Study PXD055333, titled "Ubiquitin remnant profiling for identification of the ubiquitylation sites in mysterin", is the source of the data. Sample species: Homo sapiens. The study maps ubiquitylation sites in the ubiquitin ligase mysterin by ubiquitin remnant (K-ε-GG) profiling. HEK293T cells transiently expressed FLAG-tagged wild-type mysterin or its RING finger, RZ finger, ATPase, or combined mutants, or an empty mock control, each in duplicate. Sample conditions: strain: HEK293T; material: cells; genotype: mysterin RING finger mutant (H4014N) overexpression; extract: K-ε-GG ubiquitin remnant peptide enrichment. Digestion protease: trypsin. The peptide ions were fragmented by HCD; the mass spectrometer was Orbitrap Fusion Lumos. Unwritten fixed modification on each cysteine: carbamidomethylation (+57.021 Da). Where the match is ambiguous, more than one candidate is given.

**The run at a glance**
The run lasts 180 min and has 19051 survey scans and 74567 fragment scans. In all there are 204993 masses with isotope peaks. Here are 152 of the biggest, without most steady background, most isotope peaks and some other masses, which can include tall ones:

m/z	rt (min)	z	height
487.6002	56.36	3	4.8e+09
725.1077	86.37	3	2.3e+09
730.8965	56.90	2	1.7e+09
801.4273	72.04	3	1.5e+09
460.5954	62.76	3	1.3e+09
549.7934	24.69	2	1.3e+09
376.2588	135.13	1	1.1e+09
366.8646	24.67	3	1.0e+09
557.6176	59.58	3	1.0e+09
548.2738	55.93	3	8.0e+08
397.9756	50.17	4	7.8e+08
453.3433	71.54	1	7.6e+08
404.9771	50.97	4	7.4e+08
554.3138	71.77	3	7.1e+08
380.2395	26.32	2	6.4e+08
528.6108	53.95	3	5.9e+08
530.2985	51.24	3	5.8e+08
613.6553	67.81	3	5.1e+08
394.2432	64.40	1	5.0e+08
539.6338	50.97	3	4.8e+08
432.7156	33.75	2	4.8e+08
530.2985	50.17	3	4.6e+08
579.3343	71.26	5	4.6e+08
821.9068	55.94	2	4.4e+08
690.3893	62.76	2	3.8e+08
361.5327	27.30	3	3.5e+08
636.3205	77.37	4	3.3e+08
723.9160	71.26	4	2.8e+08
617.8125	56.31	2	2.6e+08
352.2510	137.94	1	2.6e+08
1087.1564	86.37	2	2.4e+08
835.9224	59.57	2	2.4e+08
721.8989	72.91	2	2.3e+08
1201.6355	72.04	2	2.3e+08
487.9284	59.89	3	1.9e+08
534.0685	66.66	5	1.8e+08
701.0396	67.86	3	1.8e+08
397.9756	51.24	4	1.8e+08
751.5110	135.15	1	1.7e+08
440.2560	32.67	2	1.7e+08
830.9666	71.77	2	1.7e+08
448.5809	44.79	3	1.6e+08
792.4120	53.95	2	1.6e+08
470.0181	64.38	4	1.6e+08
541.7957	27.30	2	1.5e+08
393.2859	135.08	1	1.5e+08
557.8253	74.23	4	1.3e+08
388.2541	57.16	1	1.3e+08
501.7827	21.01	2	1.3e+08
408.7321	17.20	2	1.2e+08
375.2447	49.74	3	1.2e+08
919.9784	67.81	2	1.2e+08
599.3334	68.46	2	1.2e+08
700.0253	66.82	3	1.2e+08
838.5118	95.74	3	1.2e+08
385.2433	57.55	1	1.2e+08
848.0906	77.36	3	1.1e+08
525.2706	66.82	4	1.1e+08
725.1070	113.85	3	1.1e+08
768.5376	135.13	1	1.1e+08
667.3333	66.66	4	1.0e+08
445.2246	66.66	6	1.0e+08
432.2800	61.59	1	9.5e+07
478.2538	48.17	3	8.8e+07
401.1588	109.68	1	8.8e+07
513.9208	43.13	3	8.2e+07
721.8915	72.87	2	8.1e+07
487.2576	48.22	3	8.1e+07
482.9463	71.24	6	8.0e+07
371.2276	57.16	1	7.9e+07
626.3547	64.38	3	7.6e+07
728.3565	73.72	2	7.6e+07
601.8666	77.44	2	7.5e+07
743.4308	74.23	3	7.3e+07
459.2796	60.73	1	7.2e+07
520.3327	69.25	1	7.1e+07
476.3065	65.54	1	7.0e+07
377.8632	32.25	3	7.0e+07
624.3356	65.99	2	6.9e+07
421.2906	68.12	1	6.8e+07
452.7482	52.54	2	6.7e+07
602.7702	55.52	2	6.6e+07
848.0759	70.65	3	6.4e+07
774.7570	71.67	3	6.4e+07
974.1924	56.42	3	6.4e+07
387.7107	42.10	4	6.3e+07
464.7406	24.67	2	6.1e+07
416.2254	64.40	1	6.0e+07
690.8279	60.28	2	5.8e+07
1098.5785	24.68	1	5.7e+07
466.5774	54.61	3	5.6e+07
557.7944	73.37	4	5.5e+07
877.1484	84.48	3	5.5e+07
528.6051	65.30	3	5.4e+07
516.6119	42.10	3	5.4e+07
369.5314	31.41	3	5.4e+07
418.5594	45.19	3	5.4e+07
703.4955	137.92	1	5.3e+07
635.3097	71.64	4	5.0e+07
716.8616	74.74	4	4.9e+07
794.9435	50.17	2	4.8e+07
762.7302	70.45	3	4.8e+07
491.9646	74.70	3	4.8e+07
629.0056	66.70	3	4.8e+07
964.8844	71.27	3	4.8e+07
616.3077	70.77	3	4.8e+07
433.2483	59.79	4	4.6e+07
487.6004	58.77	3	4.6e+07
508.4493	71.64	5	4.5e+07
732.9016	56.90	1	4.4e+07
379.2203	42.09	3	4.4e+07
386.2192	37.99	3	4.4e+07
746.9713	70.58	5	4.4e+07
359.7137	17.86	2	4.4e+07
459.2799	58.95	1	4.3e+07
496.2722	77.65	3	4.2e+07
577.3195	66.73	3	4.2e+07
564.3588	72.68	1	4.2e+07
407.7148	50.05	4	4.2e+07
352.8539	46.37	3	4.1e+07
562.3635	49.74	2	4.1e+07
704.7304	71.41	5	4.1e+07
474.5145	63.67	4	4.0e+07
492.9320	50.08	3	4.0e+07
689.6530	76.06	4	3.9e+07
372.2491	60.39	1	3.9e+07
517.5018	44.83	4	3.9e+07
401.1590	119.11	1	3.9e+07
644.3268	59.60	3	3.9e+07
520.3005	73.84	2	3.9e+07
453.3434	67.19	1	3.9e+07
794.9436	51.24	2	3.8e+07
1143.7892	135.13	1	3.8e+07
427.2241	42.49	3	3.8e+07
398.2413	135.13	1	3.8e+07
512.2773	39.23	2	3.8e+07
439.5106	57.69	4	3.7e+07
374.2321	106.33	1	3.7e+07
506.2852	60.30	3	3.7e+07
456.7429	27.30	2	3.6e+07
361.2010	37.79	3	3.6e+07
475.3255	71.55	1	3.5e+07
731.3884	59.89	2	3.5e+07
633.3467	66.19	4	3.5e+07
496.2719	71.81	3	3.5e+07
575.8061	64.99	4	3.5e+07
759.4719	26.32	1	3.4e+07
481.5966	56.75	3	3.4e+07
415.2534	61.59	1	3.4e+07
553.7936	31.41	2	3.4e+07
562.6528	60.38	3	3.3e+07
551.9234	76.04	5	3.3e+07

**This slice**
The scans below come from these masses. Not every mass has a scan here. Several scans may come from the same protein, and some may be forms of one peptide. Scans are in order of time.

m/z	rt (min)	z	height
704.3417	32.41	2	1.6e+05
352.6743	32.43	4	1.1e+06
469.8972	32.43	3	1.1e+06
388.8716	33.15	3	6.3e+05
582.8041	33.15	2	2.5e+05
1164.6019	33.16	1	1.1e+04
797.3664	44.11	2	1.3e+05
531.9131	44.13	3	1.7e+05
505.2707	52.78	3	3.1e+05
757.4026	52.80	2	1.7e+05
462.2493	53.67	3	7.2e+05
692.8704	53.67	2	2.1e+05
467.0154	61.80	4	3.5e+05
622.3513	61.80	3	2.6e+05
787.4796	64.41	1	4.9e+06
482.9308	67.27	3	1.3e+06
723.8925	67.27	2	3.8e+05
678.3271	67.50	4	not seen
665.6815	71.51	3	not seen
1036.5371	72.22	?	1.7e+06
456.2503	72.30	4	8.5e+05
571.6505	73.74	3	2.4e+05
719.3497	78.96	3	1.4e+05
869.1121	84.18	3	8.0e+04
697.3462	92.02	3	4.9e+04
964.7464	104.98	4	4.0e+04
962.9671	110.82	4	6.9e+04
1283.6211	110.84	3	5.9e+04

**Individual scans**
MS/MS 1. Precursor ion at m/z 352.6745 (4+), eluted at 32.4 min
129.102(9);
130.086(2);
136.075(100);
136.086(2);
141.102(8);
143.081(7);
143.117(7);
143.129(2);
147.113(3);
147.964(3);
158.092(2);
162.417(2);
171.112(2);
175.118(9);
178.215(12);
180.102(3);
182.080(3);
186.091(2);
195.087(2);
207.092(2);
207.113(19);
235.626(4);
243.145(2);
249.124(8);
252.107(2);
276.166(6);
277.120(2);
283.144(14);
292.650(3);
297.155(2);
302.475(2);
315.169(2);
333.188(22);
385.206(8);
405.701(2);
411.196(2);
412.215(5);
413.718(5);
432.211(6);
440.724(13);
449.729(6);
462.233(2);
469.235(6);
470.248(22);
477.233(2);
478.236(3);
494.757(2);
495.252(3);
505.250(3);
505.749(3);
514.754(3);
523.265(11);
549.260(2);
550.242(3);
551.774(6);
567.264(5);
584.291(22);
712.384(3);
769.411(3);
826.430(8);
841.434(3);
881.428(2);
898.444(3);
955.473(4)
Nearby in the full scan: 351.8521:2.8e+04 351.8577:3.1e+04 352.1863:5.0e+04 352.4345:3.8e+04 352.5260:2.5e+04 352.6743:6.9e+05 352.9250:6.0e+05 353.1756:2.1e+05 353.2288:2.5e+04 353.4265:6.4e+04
Fragment annotation:
136.075	imm Y
333.188	y3
584.291	y5
470.248	y4
175.118	y1
249.124	internal FE-CO
826.430	y6
143.081	b2
551.774	y8^2+
469.235	y7-H2O^2+
276.166	y2
567.264	y5-NH3
413.718	y6^2+
235.626	y4^2+
955.473	y7
292.650	y5^2+
478.236	y7^2+
158.092	y1-NH3
252.107	internal NH
277.120	internal FE
195.087	internal HG
What it could be: {"AAYFEK(+114.04)NHGTR": "99%"}
Source protein: Pre-mRNA-processing factor 6 (PRPF6, O94906)

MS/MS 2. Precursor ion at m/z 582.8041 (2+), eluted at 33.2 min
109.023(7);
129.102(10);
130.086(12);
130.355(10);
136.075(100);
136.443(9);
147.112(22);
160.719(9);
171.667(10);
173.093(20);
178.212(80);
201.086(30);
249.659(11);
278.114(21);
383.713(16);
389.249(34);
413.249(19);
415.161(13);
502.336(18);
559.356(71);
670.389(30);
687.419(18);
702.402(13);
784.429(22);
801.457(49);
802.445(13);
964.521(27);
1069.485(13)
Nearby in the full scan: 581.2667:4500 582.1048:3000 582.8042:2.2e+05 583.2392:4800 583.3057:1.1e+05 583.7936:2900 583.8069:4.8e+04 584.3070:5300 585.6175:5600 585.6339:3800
Fragment annotation:
136.075	imm Y
559.356	y4
801.457	y6
389.249	y2
670.389	y5-NH3
201.086	b2
964.521	y7
784.429	y6-NH3
147.112	y1
278.114	internal YN
173.093	a2
413.249	internal GLK(+114.04)
687.419	y5
502.336	y3
130.086	y1-NH3
129.102	y1-H2O
What it could be: {"EAYNQGLK(+114.04)K": "99%"}
Source protein: Pre-mRNA-processing factor 6 (PRPF6, O94906)

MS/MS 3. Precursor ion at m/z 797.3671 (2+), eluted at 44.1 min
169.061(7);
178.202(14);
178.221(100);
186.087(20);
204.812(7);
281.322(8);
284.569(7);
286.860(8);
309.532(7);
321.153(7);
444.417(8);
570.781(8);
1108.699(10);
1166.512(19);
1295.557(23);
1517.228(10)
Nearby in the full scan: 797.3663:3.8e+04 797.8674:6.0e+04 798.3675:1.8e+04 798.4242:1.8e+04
Fragment annotation:
1295.557	y9
186.087	b2
1166.512	y8
169.061	b2-NH3
What it could be: {"GQIEEQK(+114.04)EMMEK": "70%", "GQIEEQKEMMEK(+114.04)": "20%"}
The peaks do not settle the modification site.
Source protein: Pre-mRNA-processing factor 6 (PRPF6, O94906)

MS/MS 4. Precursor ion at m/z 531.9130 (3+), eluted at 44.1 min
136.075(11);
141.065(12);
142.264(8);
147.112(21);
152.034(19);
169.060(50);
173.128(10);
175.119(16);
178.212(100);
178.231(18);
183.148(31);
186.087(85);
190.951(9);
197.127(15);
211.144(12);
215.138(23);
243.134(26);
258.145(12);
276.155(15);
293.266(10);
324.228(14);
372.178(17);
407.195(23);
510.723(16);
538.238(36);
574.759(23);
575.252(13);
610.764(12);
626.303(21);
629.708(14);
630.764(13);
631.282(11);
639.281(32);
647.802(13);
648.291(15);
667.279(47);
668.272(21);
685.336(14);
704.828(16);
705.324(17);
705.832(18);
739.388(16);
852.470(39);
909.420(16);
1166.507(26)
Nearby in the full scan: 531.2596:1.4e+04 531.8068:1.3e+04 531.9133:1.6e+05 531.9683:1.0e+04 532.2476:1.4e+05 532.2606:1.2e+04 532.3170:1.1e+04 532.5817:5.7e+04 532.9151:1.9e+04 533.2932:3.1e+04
Fragment annotation:
186.087	b2
169.060	b2-NH3
667.279	y5
538.238	y4
639.281	y9-H2O^2+
243.134	internal IE
1166.507	y8
215.138	internal IE-CO
407.195	y3
574.759	y8-H2O^2+
147.112	y1
705.832	y10^2+ 2nd isotope
705.324	y10^2+ isotope
372.178	internal IEE
704.828	y10^2+
510.723	y7-NH3^2+
909.420	y6
276.155	y2
648.291	y9^2+
575.252	y8-NH3^2+
258.145	y2-H2O
631.282	internal QK(+114.04)EM
What it could be: {"GQIEEQK(+114.04)EMMEK": "99%"}
Source protein: Pre-mRNA-processing factor 6 (PRPF6, O94906)

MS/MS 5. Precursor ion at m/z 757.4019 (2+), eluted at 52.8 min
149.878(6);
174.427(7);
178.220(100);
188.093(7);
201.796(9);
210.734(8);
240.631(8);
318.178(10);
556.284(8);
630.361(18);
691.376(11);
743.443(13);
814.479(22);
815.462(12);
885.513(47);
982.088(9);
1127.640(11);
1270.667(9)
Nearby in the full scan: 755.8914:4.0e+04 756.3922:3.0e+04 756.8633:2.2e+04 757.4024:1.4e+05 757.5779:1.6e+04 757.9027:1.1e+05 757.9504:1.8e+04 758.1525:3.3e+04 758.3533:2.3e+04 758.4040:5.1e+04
Fragment annotation:
885.513	y9
814.479	y8
630.361	y6
743.443	y7
1127.640	y10
318.178	y3
What it could be: {"EADAK(+114.04)AAIAQLNGK": "90%"}
Source protein: RNA-binding protein 14 (RBM14, Q96PK6)

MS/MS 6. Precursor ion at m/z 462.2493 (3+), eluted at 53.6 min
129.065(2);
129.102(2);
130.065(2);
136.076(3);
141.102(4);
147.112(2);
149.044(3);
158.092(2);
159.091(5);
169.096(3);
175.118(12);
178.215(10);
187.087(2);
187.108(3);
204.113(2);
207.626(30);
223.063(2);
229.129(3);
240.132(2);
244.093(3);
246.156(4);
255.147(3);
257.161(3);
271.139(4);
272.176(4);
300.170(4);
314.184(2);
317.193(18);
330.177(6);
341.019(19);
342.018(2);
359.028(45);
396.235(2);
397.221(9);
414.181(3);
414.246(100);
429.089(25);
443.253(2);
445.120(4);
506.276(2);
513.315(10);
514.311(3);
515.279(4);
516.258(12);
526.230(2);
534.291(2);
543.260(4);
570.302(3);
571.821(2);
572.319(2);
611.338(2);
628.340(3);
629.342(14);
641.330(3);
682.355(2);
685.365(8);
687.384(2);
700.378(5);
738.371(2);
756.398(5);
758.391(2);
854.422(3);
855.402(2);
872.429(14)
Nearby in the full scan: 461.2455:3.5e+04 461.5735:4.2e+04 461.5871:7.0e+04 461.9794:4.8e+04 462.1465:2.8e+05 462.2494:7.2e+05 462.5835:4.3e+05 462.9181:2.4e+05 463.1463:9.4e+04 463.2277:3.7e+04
Fragment annotation:
414.246	y4
207.626	y4^2+
317.193	y3
872.429	b7
629.342	b4
175.118	y1
516.258	b3
513.315	y5
397.221	y4-NH3
685.365	y7
330.177	b2
700.378	b5
159.091	imm W
756.398	y8
141.102	internal PA-CO
300.170	y3-NH3
246.156	y2
854.422	b7-H2O
244.093	internal AGD
229.129	y2-NH3
570.302	b10^2+
257.161	y5^2+
169.096	internal PA
628.340	y6
240.132	internal PAA
855.402	b7-NH3
396.235	y4-H2O
158.092	y1-NH3
129.065	internal AG
What it could be: {"SK(+114.04)WLAGDVPAAR": "99%"}
Source protein: Pre-mRNA-processing factor 6 (PRPF6, O94906)

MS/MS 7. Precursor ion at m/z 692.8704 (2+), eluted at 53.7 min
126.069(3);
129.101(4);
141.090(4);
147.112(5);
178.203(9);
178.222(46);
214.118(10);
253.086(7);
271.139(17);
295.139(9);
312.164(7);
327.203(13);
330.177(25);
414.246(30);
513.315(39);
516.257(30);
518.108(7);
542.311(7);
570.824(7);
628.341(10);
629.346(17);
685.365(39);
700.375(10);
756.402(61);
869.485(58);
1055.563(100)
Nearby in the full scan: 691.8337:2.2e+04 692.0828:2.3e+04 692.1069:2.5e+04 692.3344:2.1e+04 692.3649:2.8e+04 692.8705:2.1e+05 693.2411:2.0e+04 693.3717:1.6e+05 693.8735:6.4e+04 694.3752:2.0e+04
The same neutral mass as scan 6, at another charge and at about the same time. The peaks in common include that scan's b3, b4, b5, y4, y5, y6, y7 and y8.
Fragment annotation:
1055.563	y10
756.402	y8
869.485	y9
685.365	y7
513.315	y5
516.257	b3
414.246	y4
330.177	b2
629.346	b4
628.341	y6
700.375	b5
542.311	internal K(+114.04)WL
312.164	b2-H2O
What it could be: {"SK(+114.04)WLAGDVPAAR": "99%"}
Source protein: Pre-mRNA-processing factor 6 (PRPF6, O94906)

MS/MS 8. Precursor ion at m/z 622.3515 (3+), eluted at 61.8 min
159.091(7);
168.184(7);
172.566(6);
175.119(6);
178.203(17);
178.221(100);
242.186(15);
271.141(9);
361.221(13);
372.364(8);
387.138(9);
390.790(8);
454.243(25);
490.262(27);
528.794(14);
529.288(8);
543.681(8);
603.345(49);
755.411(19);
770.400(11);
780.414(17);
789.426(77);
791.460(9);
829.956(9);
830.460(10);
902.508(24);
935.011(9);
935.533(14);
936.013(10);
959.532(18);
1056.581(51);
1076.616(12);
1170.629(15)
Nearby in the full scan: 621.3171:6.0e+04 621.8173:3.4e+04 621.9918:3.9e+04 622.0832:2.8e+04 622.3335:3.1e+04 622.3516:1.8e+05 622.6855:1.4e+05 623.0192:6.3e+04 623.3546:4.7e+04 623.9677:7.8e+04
Fragment annotation:
789.426	y6
1056.581	y9
603.345	y5
490.262	y4
454.243	internal NPK(+114.04)
902.508	y7
755.411	y12^2+
959.532	y8
1170.629	y10
242.186	b2
528.794	y9^2+
361.221	y3
1076.616	b9
791.460	b6-H2O
159.091	imm W
175.119	y1
What it could be: {"LKNPK(+114.04)NPGLWLESVR": "85%", "LK(+114.04)NPKNPGLWLESVR": "15%"}
The peaks do not settle the modification site.
Source protein: Pre-mRNA-processing factor 6 (PRPF6, O94906)

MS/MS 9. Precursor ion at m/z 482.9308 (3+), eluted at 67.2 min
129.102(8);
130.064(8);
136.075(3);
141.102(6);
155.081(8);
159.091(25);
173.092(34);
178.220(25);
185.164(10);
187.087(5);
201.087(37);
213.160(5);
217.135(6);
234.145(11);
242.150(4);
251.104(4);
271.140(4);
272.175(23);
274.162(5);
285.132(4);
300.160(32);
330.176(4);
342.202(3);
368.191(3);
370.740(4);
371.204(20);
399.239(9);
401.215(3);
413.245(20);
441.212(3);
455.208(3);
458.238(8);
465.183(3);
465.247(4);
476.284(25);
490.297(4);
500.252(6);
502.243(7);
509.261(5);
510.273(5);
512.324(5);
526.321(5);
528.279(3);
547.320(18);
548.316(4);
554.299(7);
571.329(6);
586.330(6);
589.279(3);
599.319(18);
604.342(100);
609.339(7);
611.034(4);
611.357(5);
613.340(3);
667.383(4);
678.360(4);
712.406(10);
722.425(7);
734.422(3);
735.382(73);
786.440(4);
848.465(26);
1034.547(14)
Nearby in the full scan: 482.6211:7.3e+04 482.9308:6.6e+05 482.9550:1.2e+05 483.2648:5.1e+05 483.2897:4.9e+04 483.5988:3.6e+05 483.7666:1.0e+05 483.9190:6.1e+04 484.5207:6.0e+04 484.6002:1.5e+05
Fragment annotation:
604.342	y5
735.382	y6
201.087	b2
173.092	a2
300.160	b3
848.465	y7
159.091	imm W
476.284	y3
413.245	b4
371.204	internal GAK(+114.04)
599.319	b5
547.320	y4
1034.547	y8
234.145	y2
712.406	b6
185.164	internal VL-CO
399.239	internal VLW
458.238	internal GAK(+114.04)S
129.102	y1-H2O
502.243	internal MGAK(+114.04)
586.330	y5-H2O
512.324	internal VLWL
213.160	internal VL
274.162	y4^2+
509.261	y8-NH3^2+
330.176	internal K(+114.04)S
528.279	internal EVLW
342.202	internal EVL
368.191	y6^2+
401.215	internal AK(+114.04)S
What it could be: {"AEVLWLMGAK(+114.04)SK": "98%"}
Source protein: Pre-mRNA-processing factor 6 (PRPF6, O94906)

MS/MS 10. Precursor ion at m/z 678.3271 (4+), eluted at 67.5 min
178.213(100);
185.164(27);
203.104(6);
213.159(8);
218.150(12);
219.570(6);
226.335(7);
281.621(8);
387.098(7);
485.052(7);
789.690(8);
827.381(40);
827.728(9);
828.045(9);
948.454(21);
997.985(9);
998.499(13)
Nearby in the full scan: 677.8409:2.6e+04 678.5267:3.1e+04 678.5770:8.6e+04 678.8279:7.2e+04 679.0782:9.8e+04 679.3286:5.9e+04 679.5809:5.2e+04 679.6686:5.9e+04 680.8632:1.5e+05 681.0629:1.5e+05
Fragment annotation:
827.381	y14^2+
185.164	a2
948.454	y15^2+
218.150	y2
997.985	y16^2+
213.159	b2
What it could be: {"VIECDVVK(+114.04)DYAFVHMEKEADAK": "55%"}
Source protein: RNA-binding protein 14 (RBM14, Q96PK6), if the peptide is right

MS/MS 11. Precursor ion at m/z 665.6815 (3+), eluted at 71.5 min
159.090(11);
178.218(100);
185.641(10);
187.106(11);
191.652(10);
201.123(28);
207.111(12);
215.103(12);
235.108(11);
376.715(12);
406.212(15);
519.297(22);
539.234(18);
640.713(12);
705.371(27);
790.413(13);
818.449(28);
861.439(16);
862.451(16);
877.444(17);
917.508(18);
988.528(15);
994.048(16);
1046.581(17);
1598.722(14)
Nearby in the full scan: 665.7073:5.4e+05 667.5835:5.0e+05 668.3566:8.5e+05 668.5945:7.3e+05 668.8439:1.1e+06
Fragment annotation:
201.123	y2-NH3
818.449	y7
705.371	y6
519.297	y5
539.234	b5
1046.581	y9
877.444	y14^2+
406.212	y4
159.090	imm W
What it could be: {"AVAHCPK(+114.04)AEVLWLMGAK": "90%"}
Source protein: Pre-mRNA-processing factor 6 (PRPF6, O94906)

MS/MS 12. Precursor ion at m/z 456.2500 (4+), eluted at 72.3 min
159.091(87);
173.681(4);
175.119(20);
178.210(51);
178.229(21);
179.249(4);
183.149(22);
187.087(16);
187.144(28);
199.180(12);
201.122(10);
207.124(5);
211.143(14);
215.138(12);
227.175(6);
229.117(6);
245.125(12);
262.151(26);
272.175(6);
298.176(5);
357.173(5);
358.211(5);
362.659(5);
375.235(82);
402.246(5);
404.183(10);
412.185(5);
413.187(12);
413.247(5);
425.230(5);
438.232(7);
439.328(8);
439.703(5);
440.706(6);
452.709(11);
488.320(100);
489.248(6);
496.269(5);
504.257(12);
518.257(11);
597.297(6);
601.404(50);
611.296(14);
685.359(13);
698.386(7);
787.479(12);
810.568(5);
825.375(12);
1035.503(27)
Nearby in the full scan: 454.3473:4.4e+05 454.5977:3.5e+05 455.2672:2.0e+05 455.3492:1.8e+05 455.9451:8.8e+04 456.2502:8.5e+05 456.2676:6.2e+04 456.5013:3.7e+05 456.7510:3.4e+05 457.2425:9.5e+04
Fragment annotation:
488.320	y4
159.091	imm W
375.235	y3
601.404	y5
1035.503	b8
262.151	y2
183.149	internal PL-CO
175.119	y1
611.296	b9^2+
211.143	internal PL
199.180	internal LL-CO
787.479	y6
413.187	b6^2+
245.125	y2-NH3
825.375	b6
518.257	b8^2+
452.709	b7-H2O^2+
404.183	b6-H2O^2+
201.122	internal LS
227.175	internal LL
358.211	y3-NH3
What it could be: {"K(+114.04)CPHSTPLWLLLSR": "99%"}
Source protein: Pre-mRNA-processing factor 6 (PRPF6, O94906)

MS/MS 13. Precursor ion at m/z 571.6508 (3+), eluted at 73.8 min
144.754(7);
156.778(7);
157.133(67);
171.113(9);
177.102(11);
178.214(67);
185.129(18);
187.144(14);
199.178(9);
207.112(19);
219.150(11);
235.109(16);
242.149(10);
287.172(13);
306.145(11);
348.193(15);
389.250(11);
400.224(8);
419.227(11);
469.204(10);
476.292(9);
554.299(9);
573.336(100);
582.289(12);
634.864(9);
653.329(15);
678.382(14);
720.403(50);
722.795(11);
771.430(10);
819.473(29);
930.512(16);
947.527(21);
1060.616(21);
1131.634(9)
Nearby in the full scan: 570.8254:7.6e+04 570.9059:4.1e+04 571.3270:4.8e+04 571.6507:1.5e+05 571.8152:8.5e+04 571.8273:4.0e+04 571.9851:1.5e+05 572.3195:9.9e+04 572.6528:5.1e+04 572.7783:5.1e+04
Fragment annotation:
573.336	y4
157.133	a2
720.403	y5
819.473	y6
1060.616	y8
947.527	y7
207.112	internal YA-CO
185.129	b2
235.109	internal YA
930.512	y7-NH3
348.193	b3
653.329	b6
287.172	y4^2+
582.289	b5
419.227	b4
389.250	y2
306.145	internal AYA
469.204	internal YAYA
242.149	internal LQ
554.299	a5
What it could be: {"AIYAYALQVFPSK(+114.04)K": "98%"}
Source protein: Pre-mRNA-processing factor 6 (PRPF6, O94906)

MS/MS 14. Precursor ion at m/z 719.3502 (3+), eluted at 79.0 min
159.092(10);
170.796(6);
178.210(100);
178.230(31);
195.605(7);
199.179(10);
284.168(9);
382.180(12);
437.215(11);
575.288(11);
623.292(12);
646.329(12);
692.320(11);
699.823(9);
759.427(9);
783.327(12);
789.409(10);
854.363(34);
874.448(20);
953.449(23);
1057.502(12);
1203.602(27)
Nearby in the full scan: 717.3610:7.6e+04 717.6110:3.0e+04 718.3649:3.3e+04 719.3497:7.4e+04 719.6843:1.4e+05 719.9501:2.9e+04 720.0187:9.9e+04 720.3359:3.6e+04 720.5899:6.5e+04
Fragment annotation:
854.363	b7
1203.602	y9
953.449	b8
874.448	y7
646.329	y5
783.327	b6
623.292	b5
437.215	b4
575.288	y4
159.092	imm W
759.427	y6
What it could be: {"HGELWCAVSK(+114.04)DIANWQK": "99%"}
Source protein: Pre-mRNA-processing factor 6 (PRPF6, O94906)

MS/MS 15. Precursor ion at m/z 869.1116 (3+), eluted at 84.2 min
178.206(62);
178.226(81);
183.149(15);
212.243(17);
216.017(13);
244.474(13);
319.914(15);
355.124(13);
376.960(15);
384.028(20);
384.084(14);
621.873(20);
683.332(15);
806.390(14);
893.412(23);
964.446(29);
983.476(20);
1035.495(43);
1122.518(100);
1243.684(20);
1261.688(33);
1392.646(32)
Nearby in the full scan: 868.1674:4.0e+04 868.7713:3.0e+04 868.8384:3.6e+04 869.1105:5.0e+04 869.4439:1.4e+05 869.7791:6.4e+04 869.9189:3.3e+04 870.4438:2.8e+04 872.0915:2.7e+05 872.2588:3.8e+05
Fragment annotation:
1122.518	y10
1035.495	y9
1392.646	y13
964.446	y8
893.412	y7
183.149	a2
What it could be: {"PLNTWK(+114.04)IFVGNVSAACTSQELR": "60%"}
Source protein: RNA-binding protein 14 (RBM14, Q96PK6), if the peptide is right

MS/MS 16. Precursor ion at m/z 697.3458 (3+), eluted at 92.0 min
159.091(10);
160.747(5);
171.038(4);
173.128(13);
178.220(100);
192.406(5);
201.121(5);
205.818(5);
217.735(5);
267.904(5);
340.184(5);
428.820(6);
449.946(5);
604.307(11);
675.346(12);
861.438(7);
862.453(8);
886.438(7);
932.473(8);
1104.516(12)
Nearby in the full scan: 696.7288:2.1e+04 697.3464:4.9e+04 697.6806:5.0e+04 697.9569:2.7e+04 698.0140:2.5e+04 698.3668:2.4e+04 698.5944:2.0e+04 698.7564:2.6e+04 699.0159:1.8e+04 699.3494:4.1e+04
Fragment annotation:
173.128	a2
1104.516	y9
675.346	y5
604.307	y4
159.091	imm W
932.473	y7
861.438	y6
201.121	b2
What it could be: {"TVK(+114.04)IDSDLGDAWAFFYK": "90%"}
Source protein: Pre-mRNA-processing factor 6 (PRPF6, O94906)

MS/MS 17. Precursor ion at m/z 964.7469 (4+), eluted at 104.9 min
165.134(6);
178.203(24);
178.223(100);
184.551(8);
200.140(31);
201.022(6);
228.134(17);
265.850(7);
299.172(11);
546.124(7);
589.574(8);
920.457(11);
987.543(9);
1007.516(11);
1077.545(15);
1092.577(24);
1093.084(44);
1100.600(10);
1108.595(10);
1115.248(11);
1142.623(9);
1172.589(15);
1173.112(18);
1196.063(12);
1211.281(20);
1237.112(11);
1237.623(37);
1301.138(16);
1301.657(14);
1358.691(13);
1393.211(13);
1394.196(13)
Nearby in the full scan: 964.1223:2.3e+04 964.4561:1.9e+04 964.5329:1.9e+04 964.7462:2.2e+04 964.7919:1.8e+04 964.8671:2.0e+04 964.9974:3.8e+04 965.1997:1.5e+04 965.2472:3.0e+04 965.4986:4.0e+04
Fragment annotation:
1093.084	y19^2+ isotope
200.140	a2
1092.577	y19^2+
228.134	b2
1301.138	y22^2+
1172.589	y20^2+
1393.211	y24^2+
1237.112	y21^2+
299.172	b3
What it could be: {"NIANTLMAK(+114.04)ALQECPNSGILWSEAIFLEARPQR": "60%"}
Source protein: Pre-mRNA-processing factor 6 (PRPF6, O94906), if the peptide is right

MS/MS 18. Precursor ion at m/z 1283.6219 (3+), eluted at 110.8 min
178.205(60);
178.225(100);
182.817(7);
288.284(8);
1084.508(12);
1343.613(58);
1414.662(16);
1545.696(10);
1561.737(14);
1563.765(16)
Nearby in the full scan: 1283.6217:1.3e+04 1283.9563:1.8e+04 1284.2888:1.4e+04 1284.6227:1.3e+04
Fragment annotation:
1343.613	y12
1563.765	b14
1414.662	y13
1561.737	y14
What it could be: {"MK(+114.04)IFVGNVDGADTTPEELAALFAPYGTVMSCAVMK via the M+1 peak": "60%"}
Source protein: RNA-binding protein 14 (RBM14, Q96PK6), if the peptide is right

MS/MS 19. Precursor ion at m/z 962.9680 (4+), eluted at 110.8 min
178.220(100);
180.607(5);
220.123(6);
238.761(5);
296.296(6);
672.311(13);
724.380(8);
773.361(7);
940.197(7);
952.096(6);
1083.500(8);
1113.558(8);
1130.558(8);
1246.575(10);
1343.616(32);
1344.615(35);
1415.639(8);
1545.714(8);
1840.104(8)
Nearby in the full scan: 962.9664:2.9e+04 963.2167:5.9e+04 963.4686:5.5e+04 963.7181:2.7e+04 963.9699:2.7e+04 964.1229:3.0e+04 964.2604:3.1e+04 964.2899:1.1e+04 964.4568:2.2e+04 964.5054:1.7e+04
Fragment annotation:
1344.615	b12-NH3
1343.616	y12
672.311	y12^2+
1246.575	y11
1545.714	b14-H2O
1083.500	y10
773.361	b14-H2O^2+
What it could be: {"MK(+114.04)IFVGNVDGADTTPEELAALFAPYGTVMSCAVMK via the M+1 peak": "60%"}
Source protein: RNA-binding protein 14 (RBM14, Q96PK6), if the peptide is right

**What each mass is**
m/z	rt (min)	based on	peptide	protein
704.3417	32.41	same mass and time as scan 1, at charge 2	AAYFEK(+114.04)NHGTR	PRPF6
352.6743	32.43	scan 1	AAYFEK(+114.04)NHGTR	PRPF6
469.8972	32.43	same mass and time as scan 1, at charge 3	AAYFEK(+114.04)NHGTR	PRPF6
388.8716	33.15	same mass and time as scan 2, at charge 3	EAYNQGLK(+114.04)K	PRPF6
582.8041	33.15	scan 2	EAYNQGLK(+114.04)K	PRPF6
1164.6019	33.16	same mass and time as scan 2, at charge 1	EAYNQGLK(+114.04)K	PRPF6
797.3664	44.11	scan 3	GQIEEQK(+114.04)EMMEK (site uncertain)	PRPF6
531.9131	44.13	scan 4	GQIEEQK(+114.04)EMMEK	PRPF6
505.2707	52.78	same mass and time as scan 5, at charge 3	EADAK(+114.04)AAIAQLNGK	RBM14
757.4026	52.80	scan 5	EADAK(+114.04)AAIAQLNGK	RBM14
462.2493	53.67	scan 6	SK(+114.04)WLAGDVPAAR	PRPF6
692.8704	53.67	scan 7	SK(+114.04)WLAGDVPAAR	PRPF6
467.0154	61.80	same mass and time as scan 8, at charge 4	LKNPK(+114.04)NPGLWLESVR (site uncertain)	PRPF6
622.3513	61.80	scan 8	LKNPK(+114.04)NPGLWLESVR (site uncertain)	PRPF6
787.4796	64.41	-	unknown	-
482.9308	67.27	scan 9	AEVLWLMGAK(+114.04)SK	PRPF6
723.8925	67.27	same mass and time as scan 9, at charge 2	AEVLWLMGAK(+114.04)SK	PRPF6
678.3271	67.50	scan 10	VIECDVVK(+114.04)DYAFVHMEKEADAK (uncertain)	RBM14, if the peptide is right
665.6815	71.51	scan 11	AVAHCPK(+114.04)AEVLWLMGAK	PRPF6
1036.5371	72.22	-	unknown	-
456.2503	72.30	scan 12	K(+114.04)CPHSTPLWLLLSR	PRPF6
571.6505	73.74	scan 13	AIYAYALQVFPSK(+114.04)K	PRPF6
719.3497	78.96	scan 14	HGELWCAVSK(+114.04)DIANWQK	PRPF6
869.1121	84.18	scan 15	PLNTWK(+114.04)IFVGNVSAACTSQELR (uncertain)	RBM14, if the peptide is right
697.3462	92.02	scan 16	TVK(+114.04)IDSDLGDAWAFFYK	PRPF6
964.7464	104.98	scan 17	NIANTLMAK(+114.04)ALQECPNSGILWSEAIFLEARPQR (uncertain)	PRPF6, if the peptide is right
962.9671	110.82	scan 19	MK(+114.04)IFVGNVDGADTTPEELAALFAPYGTVMSCAVMK via the M+1 peak (uncertain)	RBM14, if the peptide is right
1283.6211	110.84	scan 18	MK(+114.04)IFVGNVDGADTTPEELAALFAPYGTVMSCAVMK via the M+1 peak (uncertain)	RBM14, if the peptide is right

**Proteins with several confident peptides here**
- Scans 1, 2, 3, 4, 6, 7, 8, 9, 11, 12, 13, 14 and 16: 11 peptides of Pre-mRNA-processing factor 6 (PRPF6, O94906). These scans cover residues 561-574, 580-590, 600-628, 716-727, 730-751, 771-785, 867-883 and 908-924 of its 941 residues. Scan 17 may belong here too.